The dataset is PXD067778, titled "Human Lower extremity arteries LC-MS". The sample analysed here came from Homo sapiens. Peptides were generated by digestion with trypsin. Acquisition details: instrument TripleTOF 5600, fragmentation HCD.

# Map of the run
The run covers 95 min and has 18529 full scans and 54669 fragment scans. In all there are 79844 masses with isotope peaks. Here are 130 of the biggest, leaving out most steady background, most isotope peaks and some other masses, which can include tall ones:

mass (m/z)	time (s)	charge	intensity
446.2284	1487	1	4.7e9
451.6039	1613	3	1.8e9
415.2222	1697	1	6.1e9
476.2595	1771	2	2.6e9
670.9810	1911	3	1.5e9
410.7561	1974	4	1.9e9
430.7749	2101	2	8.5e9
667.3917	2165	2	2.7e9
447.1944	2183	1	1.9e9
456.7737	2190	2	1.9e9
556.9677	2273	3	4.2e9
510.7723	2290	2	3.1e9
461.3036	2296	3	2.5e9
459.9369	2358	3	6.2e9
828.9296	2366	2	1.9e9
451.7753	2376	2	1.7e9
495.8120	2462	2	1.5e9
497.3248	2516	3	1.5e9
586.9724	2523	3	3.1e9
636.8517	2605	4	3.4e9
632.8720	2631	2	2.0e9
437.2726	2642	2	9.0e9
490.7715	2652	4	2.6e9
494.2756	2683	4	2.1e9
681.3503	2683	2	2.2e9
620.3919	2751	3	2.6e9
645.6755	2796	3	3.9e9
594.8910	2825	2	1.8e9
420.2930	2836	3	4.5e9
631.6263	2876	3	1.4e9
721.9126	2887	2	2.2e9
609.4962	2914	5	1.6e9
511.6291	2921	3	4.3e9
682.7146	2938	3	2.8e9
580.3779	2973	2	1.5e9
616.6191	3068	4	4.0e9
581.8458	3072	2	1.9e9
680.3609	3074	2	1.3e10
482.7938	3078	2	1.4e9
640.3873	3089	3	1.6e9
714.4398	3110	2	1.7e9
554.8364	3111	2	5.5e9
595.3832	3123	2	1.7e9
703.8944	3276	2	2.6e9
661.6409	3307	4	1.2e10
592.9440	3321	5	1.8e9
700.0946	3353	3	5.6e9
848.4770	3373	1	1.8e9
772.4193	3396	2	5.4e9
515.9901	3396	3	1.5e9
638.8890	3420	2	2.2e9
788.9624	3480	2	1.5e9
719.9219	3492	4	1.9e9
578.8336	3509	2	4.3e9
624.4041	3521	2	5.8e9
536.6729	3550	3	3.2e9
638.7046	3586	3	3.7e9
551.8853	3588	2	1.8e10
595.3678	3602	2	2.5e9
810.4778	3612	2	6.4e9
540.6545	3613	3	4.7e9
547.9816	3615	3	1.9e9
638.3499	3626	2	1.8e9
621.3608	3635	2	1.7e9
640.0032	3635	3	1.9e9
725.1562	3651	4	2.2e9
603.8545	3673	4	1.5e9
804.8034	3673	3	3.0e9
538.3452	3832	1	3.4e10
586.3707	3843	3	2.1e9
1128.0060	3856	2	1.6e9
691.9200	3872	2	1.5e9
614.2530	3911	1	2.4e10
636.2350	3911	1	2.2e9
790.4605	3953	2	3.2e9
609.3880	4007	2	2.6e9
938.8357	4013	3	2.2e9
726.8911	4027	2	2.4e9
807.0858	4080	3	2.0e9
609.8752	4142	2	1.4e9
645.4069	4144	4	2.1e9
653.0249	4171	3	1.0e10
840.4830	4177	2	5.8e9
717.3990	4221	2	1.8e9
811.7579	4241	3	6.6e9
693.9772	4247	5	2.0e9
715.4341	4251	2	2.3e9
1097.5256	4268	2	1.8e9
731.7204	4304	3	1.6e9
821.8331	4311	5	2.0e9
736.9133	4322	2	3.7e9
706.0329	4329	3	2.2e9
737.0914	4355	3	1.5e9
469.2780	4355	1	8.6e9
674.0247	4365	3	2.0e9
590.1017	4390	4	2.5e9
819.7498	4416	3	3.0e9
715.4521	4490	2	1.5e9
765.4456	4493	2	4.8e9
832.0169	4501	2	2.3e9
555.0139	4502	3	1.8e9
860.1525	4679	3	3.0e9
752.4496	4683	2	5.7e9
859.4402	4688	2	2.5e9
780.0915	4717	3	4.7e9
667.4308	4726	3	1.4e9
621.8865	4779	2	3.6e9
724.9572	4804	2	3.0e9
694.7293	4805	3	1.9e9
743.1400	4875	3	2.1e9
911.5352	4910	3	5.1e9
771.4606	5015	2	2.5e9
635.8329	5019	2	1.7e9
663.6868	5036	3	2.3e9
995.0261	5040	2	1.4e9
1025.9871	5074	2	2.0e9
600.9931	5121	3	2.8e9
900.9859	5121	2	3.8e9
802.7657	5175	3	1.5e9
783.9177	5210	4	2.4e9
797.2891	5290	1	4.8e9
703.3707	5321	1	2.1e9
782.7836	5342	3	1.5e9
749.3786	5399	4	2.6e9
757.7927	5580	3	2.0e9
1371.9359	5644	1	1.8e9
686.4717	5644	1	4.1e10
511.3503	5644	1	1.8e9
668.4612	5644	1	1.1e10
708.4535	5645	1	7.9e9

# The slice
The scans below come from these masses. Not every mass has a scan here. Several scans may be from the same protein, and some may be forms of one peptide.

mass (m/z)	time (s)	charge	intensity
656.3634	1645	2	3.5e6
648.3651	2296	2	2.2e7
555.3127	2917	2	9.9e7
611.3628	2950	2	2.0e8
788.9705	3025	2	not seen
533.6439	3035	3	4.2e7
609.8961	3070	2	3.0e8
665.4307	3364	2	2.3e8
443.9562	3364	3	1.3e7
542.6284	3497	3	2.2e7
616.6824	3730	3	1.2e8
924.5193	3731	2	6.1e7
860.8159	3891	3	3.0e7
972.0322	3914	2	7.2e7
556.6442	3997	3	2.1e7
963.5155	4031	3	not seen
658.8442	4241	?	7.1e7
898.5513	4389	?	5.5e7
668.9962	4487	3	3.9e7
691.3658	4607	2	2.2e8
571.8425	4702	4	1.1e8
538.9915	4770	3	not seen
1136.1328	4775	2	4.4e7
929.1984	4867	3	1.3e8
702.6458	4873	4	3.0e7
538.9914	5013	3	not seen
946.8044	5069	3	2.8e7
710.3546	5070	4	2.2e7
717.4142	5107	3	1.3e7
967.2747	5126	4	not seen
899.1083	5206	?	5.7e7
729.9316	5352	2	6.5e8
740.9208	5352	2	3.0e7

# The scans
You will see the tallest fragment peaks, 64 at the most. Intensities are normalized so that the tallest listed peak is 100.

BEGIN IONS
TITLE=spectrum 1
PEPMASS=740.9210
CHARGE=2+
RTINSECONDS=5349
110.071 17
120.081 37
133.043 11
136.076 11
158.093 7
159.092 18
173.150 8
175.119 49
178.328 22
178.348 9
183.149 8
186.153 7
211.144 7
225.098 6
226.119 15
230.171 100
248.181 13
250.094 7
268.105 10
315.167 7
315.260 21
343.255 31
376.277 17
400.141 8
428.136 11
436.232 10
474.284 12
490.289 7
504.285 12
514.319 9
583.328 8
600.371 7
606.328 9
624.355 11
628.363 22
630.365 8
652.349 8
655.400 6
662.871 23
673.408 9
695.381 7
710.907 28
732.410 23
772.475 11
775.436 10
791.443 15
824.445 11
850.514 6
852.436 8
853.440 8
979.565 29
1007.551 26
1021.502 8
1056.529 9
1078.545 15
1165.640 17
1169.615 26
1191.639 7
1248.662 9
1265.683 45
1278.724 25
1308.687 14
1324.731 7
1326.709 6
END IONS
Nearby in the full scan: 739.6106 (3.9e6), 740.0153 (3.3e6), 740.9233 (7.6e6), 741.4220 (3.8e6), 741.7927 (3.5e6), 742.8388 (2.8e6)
Peptide call: [TMT6plex]-LASELLEWIR plus a sodium ion in place of a proton (+21.982 Da), site not determined
Confidence: weak, 40%
Next best: none
Source protein: Alpha-actinin-2 (ACTN2, P35609) (or a close relative), if the peptide is right
Labelled peaks: 175.119 -> y1, 474.284 -> y3, 343.255 -> b1, 652.349 -> b4, 158.093 -> y1-NH3, 315.260 -> a1, 624.355 -> a4, 732.410 -> parent-NH3++, 159.092 -> W immonium, 230.171 -> cleaved tag

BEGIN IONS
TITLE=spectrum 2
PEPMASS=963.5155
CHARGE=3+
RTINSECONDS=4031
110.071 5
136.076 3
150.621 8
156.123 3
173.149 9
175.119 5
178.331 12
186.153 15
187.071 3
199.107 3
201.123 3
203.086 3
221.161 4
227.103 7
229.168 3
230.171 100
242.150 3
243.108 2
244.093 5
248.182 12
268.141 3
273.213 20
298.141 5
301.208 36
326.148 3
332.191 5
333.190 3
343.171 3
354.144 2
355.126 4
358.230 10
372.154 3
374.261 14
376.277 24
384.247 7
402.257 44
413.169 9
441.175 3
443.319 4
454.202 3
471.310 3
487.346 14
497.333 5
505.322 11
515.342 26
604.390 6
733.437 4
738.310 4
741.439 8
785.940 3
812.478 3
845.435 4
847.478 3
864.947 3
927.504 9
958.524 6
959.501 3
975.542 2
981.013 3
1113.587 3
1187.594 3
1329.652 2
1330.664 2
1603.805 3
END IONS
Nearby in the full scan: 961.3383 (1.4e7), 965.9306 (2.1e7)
Peptide call: [TMT6plex]-ATLPEADGERQSIMAIQNEVEK[TMT6plex] at M+1
Confidence: very strong, 99%
Next best: none
Source protein: Alpha-actinin-2 (ACTN2, P35609)
Labelled peaks: 376.277 -> y1, 505.322 -> y2, 604.390 -> y3, 733.437 -> y4, 847.478 -> y5, 975.542 -> y6, 301.208 -> b1, 402.257 -> b2, 515.342 -> b3, 741.439 -> b5, 812.478 -> b6, 927.504 -> b7, 864.947 -> b14++, 384.247 -> b2-H2O, 497.333 -> b3-H2O, 273.213 -> a1, 374.261 -> a2, 487.346 -> a3, 187.071 -> int. AD, 199.107 -> int. PE-CO, 201.123 -> int. SI, 203.086 -> int. MA, 227.103 -> int. PE, 242.150 -> int. IQ, 244.093 -> int. NE, 298.141 -> int. PEA, 354.144 -> int. QNE-H2O, 372.154 -> int. QNE, 413.169 -> int. PEAD, 230.171 -> cleaved tag

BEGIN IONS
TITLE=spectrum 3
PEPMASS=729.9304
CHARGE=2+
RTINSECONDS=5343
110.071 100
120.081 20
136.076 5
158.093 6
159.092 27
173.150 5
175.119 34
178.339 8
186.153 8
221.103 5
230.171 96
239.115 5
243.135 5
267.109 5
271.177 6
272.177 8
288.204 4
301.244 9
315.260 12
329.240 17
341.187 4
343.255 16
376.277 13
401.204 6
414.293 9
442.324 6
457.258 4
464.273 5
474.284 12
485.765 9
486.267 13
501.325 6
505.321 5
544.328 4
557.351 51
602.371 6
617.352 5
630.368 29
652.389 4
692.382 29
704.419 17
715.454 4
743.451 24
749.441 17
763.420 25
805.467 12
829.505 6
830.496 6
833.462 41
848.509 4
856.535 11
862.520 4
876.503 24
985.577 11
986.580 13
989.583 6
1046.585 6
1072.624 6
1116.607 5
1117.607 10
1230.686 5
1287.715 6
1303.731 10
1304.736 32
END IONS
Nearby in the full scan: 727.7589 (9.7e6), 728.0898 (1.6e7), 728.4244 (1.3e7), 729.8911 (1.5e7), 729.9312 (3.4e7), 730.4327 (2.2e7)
Peptide call: [TMT6plex]-LASELLEWIR
Confidence: very strong, 99%
Next best: none
Source protein: Alpha-actinin-2 (ACTN2, P35609) (or a close relative)
Labelled peaks: 175.119 -> y1, 288.204 -> y2, 474.284 -> y3, 1116.607 -> y9, 343.255 -> b1, 414.293 -> b2, 501.325 -> b3, 630.368 -> b4, 743.451 -> b5, 856.535 -> b6, 985.577 -> b7, 158.093 -> y1-NH3, 271.177 -> y2-NH3, 457.258 -> y3-NH3, 315.260 -> a1, 602.371 -> a4, 715.454 -> a5, 401.204 -> int. ASEL, 159.092 -> W immonium, 230.171 -> cleaved tag, 986.580 -> b7 isotope
Further peaks fit a co-eluting peptide: [TMT6plex]-FSLDALITHVLPFEK[TMT6plex] [z=3] - 376.277 -> y1, 464.273 -> b2, 505.321 -> y2, 652.389 -> y3, 692.382 -> b4, 749.441 -> y4, 763.420 -> b5, 862.520 -> y5, 876.503 -> b6, 989.583 -> b7

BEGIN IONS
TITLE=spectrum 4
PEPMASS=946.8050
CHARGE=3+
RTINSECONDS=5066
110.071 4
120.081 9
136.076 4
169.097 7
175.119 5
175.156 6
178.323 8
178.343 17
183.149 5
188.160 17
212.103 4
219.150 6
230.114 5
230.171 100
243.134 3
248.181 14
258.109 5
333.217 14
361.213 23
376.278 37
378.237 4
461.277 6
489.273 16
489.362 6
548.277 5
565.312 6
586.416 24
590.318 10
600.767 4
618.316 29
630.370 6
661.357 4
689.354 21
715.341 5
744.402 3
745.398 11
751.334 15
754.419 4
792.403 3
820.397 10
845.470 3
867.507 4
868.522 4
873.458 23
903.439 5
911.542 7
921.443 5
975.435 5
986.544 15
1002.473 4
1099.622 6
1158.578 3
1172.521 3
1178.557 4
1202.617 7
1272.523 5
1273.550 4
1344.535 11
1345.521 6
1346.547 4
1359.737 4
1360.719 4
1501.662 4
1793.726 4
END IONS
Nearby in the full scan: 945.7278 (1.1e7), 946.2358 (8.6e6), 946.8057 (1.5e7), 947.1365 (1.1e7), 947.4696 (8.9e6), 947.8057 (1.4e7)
Peptide call: [TMT6plex]-MQEAMTQEVSDVFSDTTTPIK[TMT6plex] with a sodium ion in place of a proton (+21.982 Da) (unlocalised)
Confidence: strong, 90%
Next best: none
Source protein: Vinculin (VCL, P18206)
Labelled peaks: 376.278 -> y1, 489.362 -> y2, 586.416 -> y3, 1359.737 -> y10, 361.213 -> b1, 489.273 -> b2, 618.316 -> b3, 689.354 -> b4, 820.397 -> b5, 921.443 -> b6, 1178.557 -> b8, 903.439 -> b6-H2O, 333.217 -> a1, 461.277 -> a2, 590.318 -> a3, 661.357 -> a4, 792.403 -> a5, 120.081 -> F immonium, 230.171 -> cleaved tag

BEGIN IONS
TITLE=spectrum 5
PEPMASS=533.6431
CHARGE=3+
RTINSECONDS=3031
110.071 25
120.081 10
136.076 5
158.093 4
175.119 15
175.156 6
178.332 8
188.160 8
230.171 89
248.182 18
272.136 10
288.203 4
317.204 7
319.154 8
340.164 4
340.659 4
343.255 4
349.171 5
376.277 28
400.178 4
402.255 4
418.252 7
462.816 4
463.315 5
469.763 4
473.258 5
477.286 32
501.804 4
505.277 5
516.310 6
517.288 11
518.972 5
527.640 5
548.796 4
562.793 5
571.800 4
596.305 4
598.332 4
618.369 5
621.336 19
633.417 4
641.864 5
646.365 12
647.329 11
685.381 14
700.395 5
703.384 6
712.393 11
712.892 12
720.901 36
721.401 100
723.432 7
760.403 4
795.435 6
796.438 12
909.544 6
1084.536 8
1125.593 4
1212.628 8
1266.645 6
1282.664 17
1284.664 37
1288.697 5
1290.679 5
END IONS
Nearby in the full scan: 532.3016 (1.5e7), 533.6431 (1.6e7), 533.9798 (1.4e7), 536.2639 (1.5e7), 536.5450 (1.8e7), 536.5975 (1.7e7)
Peptide call: unknown

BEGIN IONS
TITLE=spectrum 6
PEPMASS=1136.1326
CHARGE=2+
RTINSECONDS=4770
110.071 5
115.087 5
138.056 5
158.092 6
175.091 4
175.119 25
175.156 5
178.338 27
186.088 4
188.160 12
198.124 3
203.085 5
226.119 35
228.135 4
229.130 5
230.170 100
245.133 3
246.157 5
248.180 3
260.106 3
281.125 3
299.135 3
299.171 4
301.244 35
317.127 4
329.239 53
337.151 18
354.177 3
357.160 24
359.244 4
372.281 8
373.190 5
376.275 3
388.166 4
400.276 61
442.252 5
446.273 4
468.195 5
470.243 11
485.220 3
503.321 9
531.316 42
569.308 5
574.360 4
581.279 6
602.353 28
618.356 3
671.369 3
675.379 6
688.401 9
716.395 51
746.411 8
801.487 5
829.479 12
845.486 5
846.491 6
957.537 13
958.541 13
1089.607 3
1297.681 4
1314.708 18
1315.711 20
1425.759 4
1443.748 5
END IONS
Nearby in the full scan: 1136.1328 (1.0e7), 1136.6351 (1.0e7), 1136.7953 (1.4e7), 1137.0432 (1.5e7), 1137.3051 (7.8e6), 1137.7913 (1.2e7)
Peptide call: [TMT6plex]-VAMANIQPQMLVAGATSIAR
Confidence: very strong, 99%
Next best: none
Source protein: Vinculin (VCL, P18206)
Labelled peaks: 175.119 -> y1, 246.157 -> y2, 359.244 -> y3, 446.273 -> y4, 618.356 -> y6, 675.379 -> y7, 746.411 -> y8, 845.486 -> y9, 1089.607 -> y11, 1314.708 -> y13, 329.239 -> b1, 400.276 -> b2, 531.316 -> b3, 602.353 -> b4, 716.395 -> b5, 829.479 -> b6, 957.537 -> b7, 158.092 -> y1-NH3, 229.130 -> y2-NH3, 1297.681 -> y13-NH3, 1425.759 -> y14-NH3, 301.244 -> a1, 372.281 -> a2, 503.321 -> a3, 574.360 -> a4, 688.401 -> a5, 801.487 -> a6, 175.091 -> int. AM-CO, 186.088 -> int. AN, 198.124 -> int. QP-CO, 203.085 -> int. AM, 226.119 -> int. QP, 228.135 -> int. NI, 245.133 -> int. ML, 260.106 -> int. QM, 299.171 -> int. ANI, 317.127 -> int. MAN, 354.177 -> int. QPQ, 357.160 -> int. PQM, 373.190 -> int. QML, 388.166 -> int. AMAN, 470.243 -> int. PQML, 485.220 -> int. QPQM, 569.308 -> int. PQMLV, 230.170 -> cleaved tag, 958.541 -> b7 isotope, 1315.711 -> y13 isotope

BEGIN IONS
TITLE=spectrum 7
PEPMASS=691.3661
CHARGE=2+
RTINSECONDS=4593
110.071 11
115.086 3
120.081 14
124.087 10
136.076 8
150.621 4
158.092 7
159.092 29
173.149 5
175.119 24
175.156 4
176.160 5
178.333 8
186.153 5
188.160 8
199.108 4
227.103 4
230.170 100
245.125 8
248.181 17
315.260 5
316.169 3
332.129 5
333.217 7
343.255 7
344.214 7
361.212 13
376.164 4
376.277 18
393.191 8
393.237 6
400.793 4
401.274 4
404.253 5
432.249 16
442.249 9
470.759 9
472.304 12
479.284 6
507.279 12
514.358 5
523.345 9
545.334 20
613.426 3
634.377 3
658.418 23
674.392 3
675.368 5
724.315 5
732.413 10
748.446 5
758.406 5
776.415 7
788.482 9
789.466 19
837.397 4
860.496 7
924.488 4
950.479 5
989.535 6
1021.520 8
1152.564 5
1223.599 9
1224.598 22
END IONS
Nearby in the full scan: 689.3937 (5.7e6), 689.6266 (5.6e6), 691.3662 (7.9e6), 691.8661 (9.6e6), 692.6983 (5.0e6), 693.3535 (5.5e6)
Peptide call: [TMT6plex]-MALLMAEMSR
Confidence: very strong, 99%
Next best: none
Source protein: Vinculin (VCL, P18206)
Labelled peaks: 175.119 -> y1, 393.191 -> y3, 724.315 -> y6, 837.397 -> y7, 950.479 -> y8, 1021.520 -> y9, 361.212 -> b1, 432.249 -> b2, 545.334 -> b3, 658.418 -> b4, 789.466 -> b5, 860.496 -> b6, 989.535 -> b7, 158.092 -> y1-NH3, 245.125 -> y2-NH3, 376.164 -> y3-NH3, 333.217 -> a1, 404.253 -> a2, 316.169 -> int. LMA, 332.129 -> int. MAE, 230.170 -> cleaved tag

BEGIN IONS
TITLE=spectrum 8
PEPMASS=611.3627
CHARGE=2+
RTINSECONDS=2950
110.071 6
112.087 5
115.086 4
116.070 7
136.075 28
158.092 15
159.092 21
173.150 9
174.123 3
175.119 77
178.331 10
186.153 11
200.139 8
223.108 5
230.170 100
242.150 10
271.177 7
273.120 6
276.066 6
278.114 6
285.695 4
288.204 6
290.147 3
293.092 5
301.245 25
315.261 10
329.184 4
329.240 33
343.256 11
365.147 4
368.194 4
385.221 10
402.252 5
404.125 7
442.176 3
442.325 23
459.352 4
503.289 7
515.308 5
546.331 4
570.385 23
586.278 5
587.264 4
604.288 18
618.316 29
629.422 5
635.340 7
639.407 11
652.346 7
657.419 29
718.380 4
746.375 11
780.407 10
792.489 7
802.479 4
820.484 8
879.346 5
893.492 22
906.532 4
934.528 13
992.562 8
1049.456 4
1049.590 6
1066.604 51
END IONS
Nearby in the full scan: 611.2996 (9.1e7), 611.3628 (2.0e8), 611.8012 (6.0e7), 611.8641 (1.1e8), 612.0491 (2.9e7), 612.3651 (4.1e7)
Peptide call: [TMT6plex]-VIQSYNIR
Confidence: very strong, 99%
Next best: none
Source protein: Alpha-actinin-2 (ACTN2, P35609)
Labelled peaks: 175.119 -> y1, 288.204 -> y2, 402.252 -> y3, 652.346 -> y5, 780.407 -> y6, 893.492 -> y7, 329.240 -> b1, 442.325 -> b2, 570.385 -> b3, 657.419 -> b4, 820.484 -> b5, 934.528 -> b6, 158.092 -> y1-NH3, 271.177 -> y2-NH3, 385.221 -> y3-NH3, 639.407 -> b4-H2O, 802.479 -> b5-H2O, 301.245 -> a1, 629.422 -> a4, 792.489 -> a5, 906.532 -> a6, 242.150 -> int. IQ, 278.114 -> int. YN, 329.184 -> int. IQS, 365.147 -> int. SYN, 112.087 -> R-NH3 immonium, 136.075 -> Y immonium, 230.170 -> cleaved tag

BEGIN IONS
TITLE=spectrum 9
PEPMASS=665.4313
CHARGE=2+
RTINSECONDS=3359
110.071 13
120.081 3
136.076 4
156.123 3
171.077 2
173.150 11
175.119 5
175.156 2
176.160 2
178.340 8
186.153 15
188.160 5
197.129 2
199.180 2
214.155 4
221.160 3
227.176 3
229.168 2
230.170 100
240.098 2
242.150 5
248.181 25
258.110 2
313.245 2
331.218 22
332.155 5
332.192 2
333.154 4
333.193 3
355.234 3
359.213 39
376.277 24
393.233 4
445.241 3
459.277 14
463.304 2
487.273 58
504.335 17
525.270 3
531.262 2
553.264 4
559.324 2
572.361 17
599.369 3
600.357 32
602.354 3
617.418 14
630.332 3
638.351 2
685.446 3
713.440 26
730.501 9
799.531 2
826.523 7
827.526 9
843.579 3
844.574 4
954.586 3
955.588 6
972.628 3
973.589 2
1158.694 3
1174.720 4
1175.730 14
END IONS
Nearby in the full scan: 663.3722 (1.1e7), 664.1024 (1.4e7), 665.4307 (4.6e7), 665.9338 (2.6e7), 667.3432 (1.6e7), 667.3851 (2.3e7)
Peptide call: [TMT6plex]-EQILLQK[TMT6plex]
Confidence: very strong, 99%
Next best: none
Source protein: Alpha-actinin-2 (ACTN2, P35609) (or a close relative)
Labelled peaks: 376.277 -> y1, 504.335 -> y2, 617.418 -> y3, 730.501 -> y4, 843.579 -> y5, 359.213 -> b1, 487.273 -> b2, 600.357 -> b3, 713.440 -> b4, 826.523 -> b5, 954.586 -> b6, 331.218 -> a1, 459.277 -> a2, 572.361 -> a3, 685.446 -> a4, 199.180 -> int. IL-CO, 214.155 -> int. QI-CO, 227.176 -> int. IL, 242.150 -> int. QI, 355.234 -> int. QIL, 230.170 -> cleaved tag

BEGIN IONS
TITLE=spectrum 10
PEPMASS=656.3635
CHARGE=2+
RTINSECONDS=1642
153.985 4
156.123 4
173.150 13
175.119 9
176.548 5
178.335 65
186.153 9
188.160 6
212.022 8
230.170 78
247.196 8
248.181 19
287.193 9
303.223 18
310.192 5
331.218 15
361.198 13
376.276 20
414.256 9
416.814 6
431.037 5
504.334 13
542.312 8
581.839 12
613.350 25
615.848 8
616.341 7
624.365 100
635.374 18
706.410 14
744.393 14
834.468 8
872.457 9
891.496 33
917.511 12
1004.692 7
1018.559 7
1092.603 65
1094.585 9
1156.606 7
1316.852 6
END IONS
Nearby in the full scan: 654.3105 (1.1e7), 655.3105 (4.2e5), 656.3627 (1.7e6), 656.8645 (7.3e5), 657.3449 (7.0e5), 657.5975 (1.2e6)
Peptide call: [TMT6plex]-TM[Oxidation]QAMQK[TMT6plex]
Confidence: strong, 90%
Next best: none
Source protein: Alpha-actinin-2 (ACTN2, P35609)
Labelled peaks: 376.276 -> y1, 504.334 -> y2, 635.374 -> y3, 706.410 -> y4, 834.468 -> y5, 331.218 -> b1, 917.511 -> y6-CH4SO, 414.256 -> b2-CH4SO, 542.312 -> b3-CH4SO, 613.350 -> b4-CH4SO, 744.393 -> b5-CH4SO, 303.223 -> a1, 624.365 -> parent-CH4SO++, 230.170 -> cleaved tag

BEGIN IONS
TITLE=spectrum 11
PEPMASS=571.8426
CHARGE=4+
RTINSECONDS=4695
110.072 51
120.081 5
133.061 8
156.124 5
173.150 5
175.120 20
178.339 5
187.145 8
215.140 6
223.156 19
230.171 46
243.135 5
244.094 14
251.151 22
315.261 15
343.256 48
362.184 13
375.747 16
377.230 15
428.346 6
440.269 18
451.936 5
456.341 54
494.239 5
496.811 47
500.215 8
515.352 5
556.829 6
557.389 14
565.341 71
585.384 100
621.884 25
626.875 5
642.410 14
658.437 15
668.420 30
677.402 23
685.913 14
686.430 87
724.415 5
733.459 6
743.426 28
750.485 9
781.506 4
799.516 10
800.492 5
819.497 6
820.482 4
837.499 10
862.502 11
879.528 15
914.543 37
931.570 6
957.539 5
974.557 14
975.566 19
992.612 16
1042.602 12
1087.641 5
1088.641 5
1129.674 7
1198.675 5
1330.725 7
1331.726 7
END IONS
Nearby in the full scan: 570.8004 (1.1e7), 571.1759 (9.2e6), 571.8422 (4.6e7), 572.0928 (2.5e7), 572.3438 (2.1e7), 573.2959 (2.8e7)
Peptide call: [TMT6plex]-LLETIDQLHLEFAK[TMT6plex]R
Confidence: very strong, 99%
Next best: none
Source protein: Alpha-actinin-2 (ACTN2, P35609)
Labelled peaks: 175.120 -> y1, 750.485 -> y4, 375.747 -> y4++, 879.528 -> y5, 440.269 -> y5++, 992.612 -> y6, 496.811 -> y6++, 1129.674 -> y7, 565.341 -> y7++, 377.230 -> y7+++, 621.884 -> y8++, 685.913 -> y9++, 743.426 -> y10++, 343.256 -> b1, 456.341 -> b2, 585.384 -> b3, 686.430 -> b4, 799.516 -> b5, 914.543 -> b6, 1042.602 -> b7, 515.352 -> y2-NH3, 733.459 -> y4-NH3, 862.502 -> y5-NH3, 556.829 -> y7-NH3++, 677.402 -> y9-NH3++, 668.420 -> b4-H2O, 781.506 -> b5-H2O, 315.261 -> a1, 428.346 -> a2, 557.389 -> a3, 658.437 -> a4, 187.145 -> int. TI-CO, 215.140 -> int. TI, 223.156 -> int. LH-CO, 243.135 -> int. LE, 244.094 -> int. DQ, 251.151 -> int. LH, 494.239 -> int. DQLH, 110.072 -> H immonium, 120.081 -> F immonium, 230.171 -> cleaved tag

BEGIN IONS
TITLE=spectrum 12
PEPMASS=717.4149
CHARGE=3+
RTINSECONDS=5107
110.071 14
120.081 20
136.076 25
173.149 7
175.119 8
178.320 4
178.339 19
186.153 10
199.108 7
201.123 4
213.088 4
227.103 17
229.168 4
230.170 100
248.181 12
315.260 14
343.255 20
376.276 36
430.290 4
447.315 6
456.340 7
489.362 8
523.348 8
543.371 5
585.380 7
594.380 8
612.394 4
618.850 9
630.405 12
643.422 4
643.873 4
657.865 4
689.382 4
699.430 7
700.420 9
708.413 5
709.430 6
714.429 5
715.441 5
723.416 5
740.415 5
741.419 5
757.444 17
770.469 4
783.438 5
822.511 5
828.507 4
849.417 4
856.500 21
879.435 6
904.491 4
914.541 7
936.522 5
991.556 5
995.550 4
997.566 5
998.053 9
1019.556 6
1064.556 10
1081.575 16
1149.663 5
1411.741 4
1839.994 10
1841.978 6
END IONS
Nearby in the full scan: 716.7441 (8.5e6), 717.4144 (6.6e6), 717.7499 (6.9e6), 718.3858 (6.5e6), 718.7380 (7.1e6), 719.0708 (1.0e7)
Peptide call: no peptide assigned

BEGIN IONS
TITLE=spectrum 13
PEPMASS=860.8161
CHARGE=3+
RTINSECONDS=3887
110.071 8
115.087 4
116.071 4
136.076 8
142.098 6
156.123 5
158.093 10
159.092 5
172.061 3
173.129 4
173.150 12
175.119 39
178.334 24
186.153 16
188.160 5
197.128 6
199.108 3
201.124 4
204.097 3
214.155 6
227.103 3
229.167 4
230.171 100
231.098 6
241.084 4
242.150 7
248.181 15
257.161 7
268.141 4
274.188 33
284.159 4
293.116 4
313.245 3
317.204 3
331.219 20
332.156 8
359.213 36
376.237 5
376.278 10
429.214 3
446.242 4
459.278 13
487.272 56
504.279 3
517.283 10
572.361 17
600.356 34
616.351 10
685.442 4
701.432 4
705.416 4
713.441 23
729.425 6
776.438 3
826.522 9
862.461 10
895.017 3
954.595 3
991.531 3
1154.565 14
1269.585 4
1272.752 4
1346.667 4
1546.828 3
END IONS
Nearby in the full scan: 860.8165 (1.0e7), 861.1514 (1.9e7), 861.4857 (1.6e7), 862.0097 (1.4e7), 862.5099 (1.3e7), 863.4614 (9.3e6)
Compared with scan 9, the neutral mass is about 1250.58 Da heavier. Shared peaks include that scan's b1, b2, b3, b4 and b5.
Peptide call: [TMT6plex]-EQILLQK[TMT6plex]DYESASLTEVR
Confidence: very strong, 99%
Next best: none
Source protein: Alpha-actinin-2 (ACTN2, P35609)
Labelled peaks: 175.119 -> y1, 274.188 -> y2, 504.279 -> y4, 862.461 -> y8, 1154.565 -> y10, 359.213 -> b1, 487.272 -> b2, 600.356 -> b3, 713.441 -> b4, 826.522 -> b5, 158.093 -> y1-NH3, 257.161 -> y2-NH3, 331.219 -> a1, 459.278 -> a2, 572.361 -> a3, 685.442 -> a4, 173.129 -> int. SL-CO, 201.124 -> int. SL, 214.155 -> int. QI-CO, 231.098 -> int. TE, 242.150 -> int. QI, 293.116 -> int. YE, 136.076 -> Y immonium, 230.171 -> cleaved tag

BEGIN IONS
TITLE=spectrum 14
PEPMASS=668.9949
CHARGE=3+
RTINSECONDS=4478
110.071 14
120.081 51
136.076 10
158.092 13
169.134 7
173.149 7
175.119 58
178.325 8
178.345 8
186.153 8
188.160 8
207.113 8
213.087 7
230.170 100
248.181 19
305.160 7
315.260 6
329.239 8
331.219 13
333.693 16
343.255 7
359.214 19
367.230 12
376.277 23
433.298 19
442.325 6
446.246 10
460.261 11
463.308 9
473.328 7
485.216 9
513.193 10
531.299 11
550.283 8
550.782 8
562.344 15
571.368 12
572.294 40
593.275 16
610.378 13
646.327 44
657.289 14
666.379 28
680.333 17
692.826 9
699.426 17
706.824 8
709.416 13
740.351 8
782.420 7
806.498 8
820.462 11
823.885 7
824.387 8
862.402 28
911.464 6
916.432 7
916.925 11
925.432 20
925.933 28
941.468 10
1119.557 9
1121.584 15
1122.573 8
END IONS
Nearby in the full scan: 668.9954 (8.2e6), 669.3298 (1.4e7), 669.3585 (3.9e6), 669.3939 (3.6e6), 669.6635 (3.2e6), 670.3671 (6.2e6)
Peptide call: [TMT6plex]-ETADTDTAEQVIASFR and a sodium ion in place of a proton (+21.982 Da), position not fixed by the fragments
Confidence: weak, 40%
Next best: none
Source protein: Alpha-actinin-2 (ACTN2, P35609), if the peptide is right
Labelled peaks: 175.119 -> y1, 820.462 -> y7, 572.294 -> y10++, 680.333 -> y12++, 823.885 -> y15++, 359.214 -> b1, 460.261 -> b2, 531.299 -> b3, 646.327 -> b4, 862.402 -> b6, 158.092 -> y1-NH3, 305.160 -> y2-NH3, 331.219 -> a1, 120.081 -> F immonium, 230.170 -> cleaved tag, 824.387 -> y15++ isotope

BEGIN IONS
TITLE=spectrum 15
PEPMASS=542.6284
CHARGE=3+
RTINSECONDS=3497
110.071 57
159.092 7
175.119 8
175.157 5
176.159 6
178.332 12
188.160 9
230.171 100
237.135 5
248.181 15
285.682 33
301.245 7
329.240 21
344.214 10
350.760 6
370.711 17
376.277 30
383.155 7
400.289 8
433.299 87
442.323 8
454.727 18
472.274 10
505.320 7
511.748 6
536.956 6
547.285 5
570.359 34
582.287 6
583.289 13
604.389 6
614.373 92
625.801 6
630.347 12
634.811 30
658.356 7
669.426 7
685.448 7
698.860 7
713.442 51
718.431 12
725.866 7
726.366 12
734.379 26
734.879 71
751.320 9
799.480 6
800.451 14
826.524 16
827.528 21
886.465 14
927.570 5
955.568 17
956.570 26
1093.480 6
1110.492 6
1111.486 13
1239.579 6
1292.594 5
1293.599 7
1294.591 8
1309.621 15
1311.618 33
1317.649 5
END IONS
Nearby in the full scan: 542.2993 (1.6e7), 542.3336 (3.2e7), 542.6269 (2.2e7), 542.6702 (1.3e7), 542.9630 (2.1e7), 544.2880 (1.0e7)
Peptide call: [TMT6plex]-NQWIDNVEK[TMT6plex] and a sodium ion in place of a proton (+21.982 Da), position not fixed by the fragments
Confidence: weak, 40%
Next best: none
Source protein: Vinculin (VCL, P18206), if the peptide is right
Labelled peaks: 376.277 -> y1, 505.320 -> y2, 604.389 -> y3, 718.431 -> y4, 344.214 -> b1, 472.274 -> b2, 658.356 -> b3, 536.956 -> parent-NH3+++, 159.092 -> W immonium, 230.171 -> cleaved tag

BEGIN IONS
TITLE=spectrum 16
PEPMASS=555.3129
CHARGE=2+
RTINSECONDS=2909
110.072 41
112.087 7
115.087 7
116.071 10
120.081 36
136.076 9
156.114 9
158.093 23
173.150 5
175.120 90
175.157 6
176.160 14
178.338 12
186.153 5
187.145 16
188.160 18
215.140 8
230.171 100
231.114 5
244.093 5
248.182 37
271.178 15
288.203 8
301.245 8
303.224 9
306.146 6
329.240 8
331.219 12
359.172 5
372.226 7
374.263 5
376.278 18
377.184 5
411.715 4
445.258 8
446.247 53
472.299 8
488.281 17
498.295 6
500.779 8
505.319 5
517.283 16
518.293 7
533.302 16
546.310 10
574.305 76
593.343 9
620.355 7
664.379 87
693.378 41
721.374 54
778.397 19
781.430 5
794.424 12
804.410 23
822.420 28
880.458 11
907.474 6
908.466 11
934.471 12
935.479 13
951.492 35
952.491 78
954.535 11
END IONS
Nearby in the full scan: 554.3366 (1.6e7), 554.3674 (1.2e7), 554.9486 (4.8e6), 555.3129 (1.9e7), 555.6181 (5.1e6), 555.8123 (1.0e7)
Peptide call: [TMT6plex]-TDAGFTLR
Confidence: very strong, 99%
Next best: none
Source protein: Vinculin (VCL, P18206)
Labelled peaks: 175.120 -> y1, 288.203 -> y2, 593.343 -> y5, 664.379 -> y6, 331.219 -> b1, 446.247 -> b2, 517.283 -> b3, 574.305 -> b4, 721.374 -> b5, 822.420 -> b6, 158.093 -> y1-NH3, 271.178 -> y2-NH3, 372.226 -> y3-NH3, 804.410 -> b6-H2O, 303.224 -> a1, 693.378 -> a5, 794.424 -> a6, 546.310 -> parent-H2O++, 187.145 -> int. TL-CO, 215.140 -> int. TL, 244.093 -> int. DAG, 306.146 -> int. GFT, 377.184 -> int. AGFT, 112.087 -> R-NH3 immonium, 120.081 -> F immonium, 230.171 -> cleaved tag

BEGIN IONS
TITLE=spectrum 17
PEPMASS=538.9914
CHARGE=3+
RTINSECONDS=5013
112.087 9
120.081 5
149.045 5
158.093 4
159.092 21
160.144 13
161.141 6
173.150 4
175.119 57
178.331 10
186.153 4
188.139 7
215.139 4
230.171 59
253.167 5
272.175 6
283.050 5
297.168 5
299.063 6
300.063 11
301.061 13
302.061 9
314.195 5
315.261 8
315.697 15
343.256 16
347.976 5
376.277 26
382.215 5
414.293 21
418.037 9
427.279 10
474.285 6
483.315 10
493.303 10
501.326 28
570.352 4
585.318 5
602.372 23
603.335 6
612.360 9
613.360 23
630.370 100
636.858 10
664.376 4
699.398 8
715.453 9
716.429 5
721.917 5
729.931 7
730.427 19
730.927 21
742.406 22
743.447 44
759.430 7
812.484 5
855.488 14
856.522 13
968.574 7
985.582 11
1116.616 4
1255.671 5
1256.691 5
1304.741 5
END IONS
Relative to scan 3, the neutral mass is about 156.11 Da heavier. Shared peaks include scan 3's b1, b2, b3, b4, b5, b7 and y1.
Peptide call: [TMT6plex]-LASELLEWIRR
Confidence: very strong, 99%
Next best: none
Source protein: Alpha-actinin-2 (ACTN2, P35609) (or a close relative)
Labelled peaks: 175.119 -> y1, 315.697 -> y4++, 759.430 -> y5, 493.303 -> y7++, 636.858 -> y10++, 343.256 -> b1, 414.293 -> b2, 501.326 -> b3, 630.370 -> b4, 743.447 -> b5, 985.582 -> b7, 158.093 -> y1-NH3, 314.195 -> y2-NH3, 427.279 -> y3-NH3, 613.360 -> y4-NH3, 742.406 -> y5-NH3, 855.488 -> y6-NH3, 968.574 -> y7-NH3, 483.315 -> b3-H2O, 612.360 -> b4-H2O, 315.261 -> a1, 602.372 -> a4, 585.318 -> int. EWIR, 112.087 -> R-NH3 immonium, 159.092 -> W immonium, 230.171 -> cleaved tag

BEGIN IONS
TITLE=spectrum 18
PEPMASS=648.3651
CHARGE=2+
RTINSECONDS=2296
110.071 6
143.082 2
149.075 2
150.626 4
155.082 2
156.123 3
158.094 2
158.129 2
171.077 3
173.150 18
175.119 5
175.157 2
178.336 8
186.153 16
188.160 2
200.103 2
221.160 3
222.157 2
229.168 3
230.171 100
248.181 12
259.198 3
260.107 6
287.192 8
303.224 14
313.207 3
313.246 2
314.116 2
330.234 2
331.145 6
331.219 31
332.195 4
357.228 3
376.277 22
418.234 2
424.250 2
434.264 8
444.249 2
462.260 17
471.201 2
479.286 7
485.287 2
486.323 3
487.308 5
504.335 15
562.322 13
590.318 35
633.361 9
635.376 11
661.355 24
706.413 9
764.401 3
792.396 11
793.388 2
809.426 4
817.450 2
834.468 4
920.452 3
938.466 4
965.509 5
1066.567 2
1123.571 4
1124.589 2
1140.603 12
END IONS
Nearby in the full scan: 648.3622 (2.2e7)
Compared with scan 10, this peptide measures about 16.00 Da lighter. Shared peaks include that scan's b1, y1, y2, y3, y4 and y5.
Peptide call: [TMT6plex]-TMQAMQK[TMT6plex]
Confidence: very strong, 99%
Next best: none
Source protein: Alpha-actinin-2 (ACTN2, P35609)
Labelled peaks: 376.277 -> y1, 504.335 -> y2, 635.376 -> y3, 706.413 -> y4, 834.468 -> y5, 965.509 -> y6, 331.219 -> b1, 462.260 -> b2, 590.318 -> b3, 661.355 -> b4, 792.396 -> b5, 920.452 -> b6, 486.323 -> y2-H2O, 487.308 -> y2-NH3, 817.450 -> y5-NH3, 444.249 -> b2-H2O, 303.224 -> a1, 434.264 -> a2, 562.322 -> a3, 633.361 -> a4, 764.401 -> a5, 200.103 -> int. QA, 260.107 -> int. MQ, 331.145 -> int. MQA, 230.171 -> cleaved tag

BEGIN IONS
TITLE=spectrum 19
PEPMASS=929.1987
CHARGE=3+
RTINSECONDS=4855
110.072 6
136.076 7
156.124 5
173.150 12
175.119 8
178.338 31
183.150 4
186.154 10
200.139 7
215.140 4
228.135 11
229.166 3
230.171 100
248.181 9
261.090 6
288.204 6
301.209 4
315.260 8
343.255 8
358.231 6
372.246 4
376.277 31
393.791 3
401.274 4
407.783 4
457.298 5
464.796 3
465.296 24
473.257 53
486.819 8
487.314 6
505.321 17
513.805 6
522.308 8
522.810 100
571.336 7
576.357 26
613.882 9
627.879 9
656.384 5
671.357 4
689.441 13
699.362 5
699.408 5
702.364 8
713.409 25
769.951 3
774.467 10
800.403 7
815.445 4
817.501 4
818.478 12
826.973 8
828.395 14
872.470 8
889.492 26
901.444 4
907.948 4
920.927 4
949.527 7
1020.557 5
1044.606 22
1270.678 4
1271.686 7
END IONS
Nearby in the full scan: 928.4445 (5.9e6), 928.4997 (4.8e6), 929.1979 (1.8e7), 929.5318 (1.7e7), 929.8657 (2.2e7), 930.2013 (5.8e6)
Peptide call: [TMT6plex]-LNK[TMT6plex]DDPIGNINLAMEIAEK[TMT6plex]
Confidence: very strong, 99%
Next best: none
Source protein: Alpha-actinin-2 (ACTN2, P35609)
Labelled peaks: 376.277 -> y1, 505.321 -> y2, 576.357 -> y3, 689.441 -> y4, 818.478 -> y5, 949.527 -> y6, 1020.557 -> y7, 343.255 -> b1, 457.298 -> b2, 407.783 -> b3++, 465.296 -> b4++, 1044.606 -> b5, 522.810 -> b5++, 571.336 -> b6++, 627.879 -> b7++, 656.384 -> b8++, 713.409 -> b9++, 769.951 -> b10++, 826.973 -> b11++, 487.314 -> y2-H2O, 513.805 -> b5-H2O++, 315.260 -> a1, 200.139 -> int. NI-CO, 228.135 -> int. NI, 261.090 -> int. ME, 702.364 -> int. NK[TMT6plex]DD, 230.171 -> cleaved tag

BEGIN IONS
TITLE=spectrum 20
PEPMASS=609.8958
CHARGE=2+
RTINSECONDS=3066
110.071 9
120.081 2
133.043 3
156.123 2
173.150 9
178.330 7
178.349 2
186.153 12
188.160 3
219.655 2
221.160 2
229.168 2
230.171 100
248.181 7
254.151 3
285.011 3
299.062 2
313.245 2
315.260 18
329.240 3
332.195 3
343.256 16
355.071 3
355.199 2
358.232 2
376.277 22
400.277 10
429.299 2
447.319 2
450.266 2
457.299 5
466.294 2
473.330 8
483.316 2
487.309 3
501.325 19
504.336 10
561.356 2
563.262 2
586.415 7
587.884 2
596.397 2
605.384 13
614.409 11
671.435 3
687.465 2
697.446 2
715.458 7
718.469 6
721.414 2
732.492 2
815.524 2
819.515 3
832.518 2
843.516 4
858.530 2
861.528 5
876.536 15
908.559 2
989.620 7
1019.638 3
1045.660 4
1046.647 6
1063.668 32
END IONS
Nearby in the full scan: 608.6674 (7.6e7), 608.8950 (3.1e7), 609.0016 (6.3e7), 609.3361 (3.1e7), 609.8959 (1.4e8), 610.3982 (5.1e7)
Peptide call: [TMT6plex]-LGTLTQK[TMT6plex]
Confidence: very strong, 99%
Next best: none
Source protein: Alpha-actinin-2 (ACTN2, P35609) (or a close relative)
Labelled peaks: 376.277 -> y1, 504.336 -> y2, 605.384 -> y3, 718.469 -> y4, 819.515 -> y5, 876.536 -> y6, 343.256 -> b1, 400.277 -> b2, 501.325 -> b3, 614.409 -> b4, 715.458 -> b5, 843.516 -> b6, 487.309 -> y2-NH3, 858.530 -> y6-H2O, 483.316 -> b3-H2O, 596.397 -> b4-H2O, 697.446 -> b5-H2O, 315.260 -> a1, 473.330 -> a3, 586.415 -> a4, 687.465 -> a5, 815.524 -> a6, 230.171 -> cleaved tag

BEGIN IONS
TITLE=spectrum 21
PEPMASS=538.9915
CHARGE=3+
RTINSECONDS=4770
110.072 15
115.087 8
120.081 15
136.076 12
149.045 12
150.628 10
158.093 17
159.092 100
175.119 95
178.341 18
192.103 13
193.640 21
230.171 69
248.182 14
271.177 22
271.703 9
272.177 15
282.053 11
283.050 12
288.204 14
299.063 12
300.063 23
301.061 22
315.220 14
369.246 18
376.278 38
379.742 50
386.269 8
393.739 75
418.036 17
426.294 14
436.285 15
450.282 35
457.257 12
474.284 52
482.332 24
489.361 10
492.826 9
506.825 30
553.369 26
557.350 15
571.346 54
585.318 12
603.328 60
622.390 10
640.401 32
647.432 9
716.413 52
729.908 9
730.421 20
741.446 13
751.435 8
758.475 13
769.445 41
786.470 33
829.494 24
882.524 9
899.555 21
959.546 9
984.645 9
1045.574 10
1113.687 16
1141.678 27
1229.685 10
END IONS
Against scan 3, this peptide measures about 156.11 Da heavier. The peaks in common include that scan's y1, y2 and y3. Moved by the same mass: that scan's b4 to 786.470 (b5 here), b5 to 899.555 (b6 here), b7 to 1141.678 (b8 here).
Peptide call: [TMT6plex]-RLASELLEWIR
Confidence: very strong, 99%
Next best: none
Source protein: Alpha-actinin-2 (ACTN2, P35609)
Labelled peaks: 175.119 -> y1, 288.204 -> y2, 474.284 -> y3, 603.328 -> y4, 716.413 -> y5, 829.494 -> y6, 1045.574 -> y8, 1229.685 -> y10, 386.269 -> b1, 193.640 -> b1++, 786.470 -> b5, 393.739 -> b5++, 899.555 -> b6, 450.282 -> b6++, 506.825 -> b7++, 1141.678 -> b8, 571.346 -> b8++, 158.093 -> y1-NH3, 271.177 -> y2-NH3, 457.257 -> y3-NH3, 585.318 -> y4-H2O, 482.332 -> b2-NH3, 553.369 -> b3-NH3, 640.401 -> b4-NH3, 769.445 -> b5-NH3, 882.524 -> b6-NH3, 758.475 -> a5, 1113.687 -> a8, 159.092 -> W immonium, 230.171 -> cleaved tag

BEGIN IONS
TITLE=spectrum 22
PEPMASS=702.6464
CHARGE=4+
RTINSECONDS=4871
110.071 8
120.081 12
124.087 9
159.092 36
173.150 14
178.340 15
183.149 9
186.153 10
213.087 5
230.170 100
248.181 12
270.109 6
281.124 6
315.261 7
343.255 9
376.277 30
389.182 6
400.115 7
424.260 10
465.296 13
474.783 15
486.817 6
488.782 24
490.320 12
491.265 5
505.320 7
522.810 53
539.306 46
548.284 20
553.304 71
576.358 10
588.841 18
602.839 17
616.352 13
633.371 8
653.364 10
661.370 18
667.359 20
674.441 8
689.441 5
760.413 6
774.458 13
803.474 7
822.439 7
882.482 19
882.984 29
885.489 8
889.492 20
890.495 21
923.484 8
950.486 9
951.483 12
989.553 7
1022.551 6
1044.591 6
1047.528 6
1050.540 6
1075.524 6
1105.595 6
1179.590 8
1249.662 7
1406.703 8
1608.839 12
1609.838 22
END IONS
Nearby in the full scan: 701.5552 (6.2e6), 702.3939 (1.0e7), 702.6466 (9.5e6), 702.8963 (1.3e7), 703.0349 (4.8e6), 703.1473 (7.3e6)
Peptide call: [TMT6plex]-LNK[TMT6plex]DDPIGNINLAMEIAEK[TMT6plex] with a sodium ion in place of a proton (+21.982 Da); the site is not settled
Confidence: weak, 40%
Next best: none
Source protein: Alpha-actinin-2 (ACTN2, P35609), if the peptide is right
Labelled peaks: 376.277 -> y1, 505.320 -> y2, 576.358 -> y3, 689.441 -> y4, 882.482 -> y14++, 822.439 -> y18+++, 343.255 -> b1, 465.296 -> b4++, 522.810 -> b5++, 315.261 -> a1, 230.170 -> cleaved tag, 882.984 -> y14++ isotope

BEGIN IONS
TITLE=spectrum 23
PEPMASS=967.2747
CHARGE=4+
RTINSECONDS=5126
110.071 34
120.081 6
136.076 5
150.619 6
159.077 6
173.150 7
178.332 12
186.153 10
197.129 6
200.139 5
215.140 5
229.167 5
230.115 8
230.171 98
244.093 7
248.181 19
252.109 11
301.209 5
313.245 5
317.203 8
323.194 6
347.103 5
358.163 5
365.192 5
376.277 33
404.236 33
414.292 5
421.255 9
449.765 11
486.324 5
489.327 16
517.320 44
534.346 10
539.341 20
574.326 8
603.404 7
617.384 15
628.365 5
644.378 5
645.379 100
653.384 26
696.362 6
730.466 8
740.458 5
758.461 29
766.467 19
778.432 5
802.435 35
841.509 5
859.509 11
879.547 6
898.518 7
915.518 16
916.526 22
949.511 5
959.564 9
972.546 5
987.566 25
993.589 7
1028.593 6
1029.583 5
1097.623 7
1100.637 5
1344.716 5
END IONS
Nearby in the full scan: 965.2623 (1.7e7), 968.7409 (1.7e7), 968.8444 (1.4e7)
Peptide call: [TMT6plex]-SSIQITGALEDQMNQLK[TMT6plex]QYEHNIINYK[TMT6plex]
Confidence: very strong, 99%
Next best: none
Source protein: Alpha-actinin-2 (ACTN2, P35609)
Labelled peaks: 376.277 -> y1, 539.341 -> y2, 653.384 -> y3, 766.467 -> y4, 879.547 -> y5, 993.589 -> y6, 317.203 -> b1, 404.236 -> b2, 517.320 -> b3, 645.379 -> b4, 758.461 -> b5, 859.509 -> b6, 916.526 -> b7, 987.566 -> b8, 1100.637 -> b9, 1344.716 -> b11, 740.458 -> b5-H2O, 841.509 -> b6-H2O, 898.518 -> b7-H2O, 489.327 -> a3, 617.384 -> a4, 730.466 -> a5, 159.077 -> int. TG, 197.129 -> int. IT-H2O, 215.140 -> int. IT, 230.115 -> int. TGA, 244.093 -> int. DQ, 252.109 -> int. HN, 358.163 -> int. LED, 365.192 -> int. HNI, 486.324 -> int. K[TMT6plex]Q, 778.432 -> int. K[TMT6plex]QYE, 110.071 -> H immonium, 136.076 -> Y immonium, 230.171 -> cleaved tag

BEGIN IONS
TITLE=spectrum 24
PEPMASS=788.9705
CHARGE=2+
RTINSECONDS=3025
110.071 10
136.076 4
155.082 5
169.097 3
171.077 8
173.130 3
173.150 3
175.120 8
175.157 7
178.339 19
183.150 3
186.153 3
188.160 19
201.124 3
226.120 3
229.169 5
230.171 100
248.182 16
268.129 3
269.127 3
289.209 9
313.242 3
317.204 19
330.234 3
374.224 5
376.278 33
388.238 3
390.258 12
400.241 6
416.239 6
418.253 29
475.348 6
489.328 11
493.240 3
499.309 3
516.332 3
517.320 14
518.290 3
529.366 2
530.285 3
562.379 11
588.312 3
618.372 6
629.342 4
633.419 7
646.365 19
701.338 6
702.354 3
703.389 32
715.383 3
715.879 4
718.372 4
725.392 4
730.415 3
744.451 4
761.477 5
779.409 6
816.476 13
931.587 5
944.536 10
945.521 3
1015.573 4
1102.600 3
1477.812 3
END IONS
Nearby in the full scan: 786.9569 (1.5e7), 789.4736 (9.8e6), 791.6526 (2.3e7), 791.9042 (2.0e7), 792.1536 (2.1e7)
Peptide call: [TMT6plex]-STVEGIQASVK[TMT6plex]
Confidence: very strong, 99%
Next best: none
Source protein: Vinculin (VCL, P18206)
Labelled peaks: 376.278 -> y1, 475.348 -> y2, 562.379 -> y3, 633.419 -> y4, 761.477 -> y5, 931.587 -> y7, 317.204 -> b1, 418.253 -> b2, 517.320 -> b3, 646.365 -> b4, 703.389 -> b5, 816.476 -> b6, 944.536 -> b7, 1015.573 -> b8, 1102.600 -> b9, 744.451 -> y5-NH3, 400.241 -> b2-H2O, 499.309 -> b3-H2O, 289.209 -> a1, 390.258 -> a2, 489.328 -> a3, 618.372 -> a4, 173.130 -> int. TV-CO, 201.124 -> int. TV, 230.171 -> cleaved tag

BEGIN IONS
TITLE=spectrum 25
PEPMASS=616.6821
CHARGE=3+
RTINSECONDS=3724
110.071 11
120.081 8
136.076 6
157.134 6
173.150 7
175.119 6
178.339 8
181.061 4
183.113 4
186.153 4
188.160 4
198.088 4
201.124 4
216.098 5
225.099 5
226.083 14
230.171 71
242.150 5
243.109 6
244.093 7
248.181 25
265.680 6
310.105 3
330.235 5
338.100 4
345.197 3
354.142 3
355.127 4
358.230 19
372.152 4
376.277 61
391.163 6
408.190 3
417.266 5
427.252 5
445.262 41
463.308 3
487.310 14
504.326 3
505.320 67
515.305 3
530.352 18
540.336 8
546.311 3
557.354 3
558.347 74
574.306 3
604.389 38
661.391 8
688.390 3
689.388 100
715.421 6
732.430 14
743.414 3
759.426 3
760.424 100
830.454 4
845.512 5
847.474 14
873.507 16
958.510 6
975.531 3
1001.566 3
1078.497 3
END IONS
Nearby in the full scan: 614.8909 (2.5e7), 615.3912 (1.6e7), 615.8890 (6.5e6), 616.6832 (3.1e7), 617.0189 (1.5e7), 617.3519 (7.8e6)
Peptide call: [TMT6plex]-QSIMAIQNEVEK[TMT6plex]
Confidence: very strong, 99%
Next best: none
Source protein: Alpha-actinin-2 (ACTN2, P35609)
Labelled peaks: 376.277 -> y1, 505.320 -> y2, 604.389 -> y3, 847.474 -> y5, 975.531 -> y6, 358.230 -> b1, 445.262 -> b2, 558.347 -> b3, 689.388 -> b4, 760.424 -> b5, 873.507 -> b6, 1001.566 -> b7, 487.310 -> y2-H2O, 715.421 -> y4-H2O, 830.454 -> y5-NH3, 958.510 -> y6-NH3, 427.252 -> b2-H2O, 540.336 -> b3-H2O, 330.235 -> a1, 417.266 -> a2, 530.352 -> a3, 661.391 -> a4, 732.430 -> a5, 845.512 -> a6, 183.113 -> int. SI-H2O, 201.124 -> int. SI, 216.098 -> int. NE-CO, 226.083 -> int. NE-H2O, 242.150 -> int. IQ, 243.109 -> int. QN, 244.093 -> int. NE, 354.142 -> int. QNE-H2O, 372.152 -> int. QNE, 230.171 -> cleaved tag

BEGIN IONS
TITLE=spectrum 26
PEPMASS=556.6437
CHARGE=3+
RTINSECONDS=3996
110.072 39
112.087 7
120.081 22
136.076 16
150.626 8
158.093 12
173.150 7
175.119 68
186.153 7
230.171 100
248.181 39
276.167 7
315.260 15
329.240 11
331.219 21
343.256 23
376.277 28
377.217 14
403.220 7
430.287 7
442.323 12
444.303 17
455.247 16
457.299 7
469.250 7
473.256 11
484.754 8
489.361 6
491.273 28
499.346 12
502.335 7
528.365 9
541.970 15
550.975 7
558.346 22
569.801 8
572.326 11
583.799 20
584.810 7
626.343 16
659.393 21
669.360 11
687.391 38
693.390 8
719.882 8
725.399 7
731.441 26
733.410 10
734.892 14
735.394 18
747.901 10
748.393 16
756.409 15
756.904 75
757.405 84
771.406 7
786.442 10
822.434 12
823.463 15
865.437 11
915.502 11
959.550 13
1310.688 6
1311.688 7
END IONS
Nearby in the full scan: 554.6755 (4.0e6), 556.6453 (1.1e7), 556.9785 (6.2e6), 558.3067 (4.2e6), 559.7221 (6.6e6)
Peptide call: [TMT6plex]-TINEVETQILTR plus a sodium ion in place of a proton (+21.982 Da), site not determined
Confidence: strong, 90%
Next best: none
Source protein: Alpha-actinin-2 (ACTN2, P35609)
Labelled peaks: 175.119 -> y1, 276.167 -> y2, 502.335 -> y4, 731.441 -> y6, 491.273 -> y8++, 669.360 -> y11++, 331.219 -> b1, 444.303 -> b2, 558.346 -> b3, 687.391 -> b4, 158.093 -> y1-NH3, 865.437 -> y7-NH3, 659.393 -> a4, 550.975 -> parent-NH3+++, 112.087 -> R-NH3 immonium, 230.171 -> cleaved tag

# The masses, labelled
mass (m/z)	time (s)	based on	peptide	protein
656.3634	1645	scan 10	[TMT6plex]-TM[Oxidation]QAMQK[TMT6plex]	ACTN2
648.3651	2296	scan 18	[TMT6plex]-TMQAMQK[TMT6plex]	ACTN2
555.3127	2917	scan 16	[TMT6plex]-TDAGFTLR	VCL
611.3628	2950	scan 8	[TMT6plex]-VIQSYNIR	ACTN2
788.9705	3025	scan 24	[TMT6plex]-STVEGIQASVK[TMT6plex]	VCL
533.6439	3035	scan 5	not assigned	-
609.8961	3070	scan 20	[TMT6plex]-LGTLTQK[TMT6plex]	ACTN2 (or a close relative)
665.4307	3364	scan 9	[TMT6plex]-EQILLQK[TMT6plex]	ACTN2 (or a close relative)
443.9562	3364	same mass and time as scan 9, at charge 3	[TMT6plex]-EQILLQK[TMT6plex]	ACTN2 (or a close relative)
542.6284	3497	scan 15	[TMT6plex]-NQWIDNVEK[TMT6plex] and a sodium ion in place of a proton (+21.982 Da), position not fixed by the fragments (only a guess)	VCL, if the peptide is right
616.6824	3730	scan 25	[TMT6plex]-QSIMAIQNEVEK[TMT6plex]	ACTN2
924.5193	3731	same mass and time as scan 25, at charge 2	[TMT6plex]-QSIMAIQNEVEK[TMT6plex]	ACTN2
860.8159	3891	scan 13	[TMT6plex]-EQILLQK[TMT6plex]DYESASLTEVR	ACTN2
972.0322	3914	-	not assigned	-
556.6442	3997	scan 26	[TMT6plex]-TINEVETQILTR with a sodium ion in place of a proton (+21.982 Da) (unlocalised)	ACTN2
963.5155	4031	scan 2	[TMT6plex]-ATLPEADGERQSIMAIQNEVEK[TMT6plex] at M+1	ACTN2
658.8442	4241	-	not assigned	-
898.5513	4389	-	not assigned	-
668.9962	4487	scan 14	[TMT6plex]-ETADTDTAEQVIASFR and a sodium ion in place of a proton (+21.982 Da), position not fixed by the fragments (only a guess)	ACTN2, if the peptide is right
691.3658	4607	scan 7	[TMT6plex]-MALLMAEMSR	VCL
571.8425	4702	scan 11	[TMT6plex]-LLETIDQLHLEFAK[TMT6plex]R	ACTN2
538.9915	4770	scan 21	[TMT6plex]-RLASELLEWIR	ACTN2
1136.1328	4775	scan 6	[TMT6plex]-VAMANIQPQMLVAGATSIAR	VCL
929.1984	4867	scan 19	[TMT6plex]-LNK[TMT6plex]DDPIGNINLAMEIAEK[TMT6plex]	ACTN2
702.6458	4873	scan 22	[TMT6plex]-LNK[TMT6plex]DDPIGNINLAMEIAEK[TMT6plex] + a sodium ion in place of a proton (+21.982 Da) (site open) (only a guess)	ACTN2, if the peptide is right
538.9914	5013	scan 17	[TMT6plex]-LASELLEWIRR	ACTN2 (or a close relative)
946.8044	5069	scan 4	[TMT6plex]-MQEAMTQEVSDVFSDTTTPIK[TMT6plex] with a sodium ion in place of a proton (+21.982 Da) (unlocalised)	VCL
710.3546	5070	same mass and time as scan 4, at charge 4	[TMT6plex]-MQEAMTQEVSDVFSDTTTPIK[TMT6plex] + a sodium ion in place of a proton (+21.982 Da) (site open)	VCL
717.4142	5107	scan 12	not assigned	-
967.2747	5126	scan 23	[TMT6plex]-SSIQITGALEDQMNQLK[TMT6plex]QYEHNIINYK[TMT6plex]	ACTN2
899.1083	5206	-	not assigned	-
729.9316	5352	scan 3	[TMT6plex]-LASELLEWIR	ACTN2 (or a close relative)
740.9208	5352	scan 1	[TMT6plex]-LASELLEWIR, carrying a sodium ion in place of a proton (+21.982 Da) at an undetermined site (only a guess)	ACTN2 (or a close relative), if the peptide is right

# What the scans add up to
- Scans 2, 3, 8, 9, 10, 11, 13, 17, 18, 19, 20, 21, 23, 25 and 26: 14 peptides of Alpha-actinin-2 (ACTN2, P35609). These scans cover residues 203-221, 288-299, 312-318, 421-438, 493-499, 510-524, 563-592, 663-689 and 734-745 of its 894 residues. 4 of the peptides could also come from a close relative. Scans 1, 14 and 22 may belong here too.
- Scans 4, 6, 7, 16 and 24: 5 peptides of Vinculin (VCL, P18206). These scans cover residues 587-607, 656-666, 739-758, 994-1003 and 1118-1125 of its 1134 residues. Scan 15 may belong here too.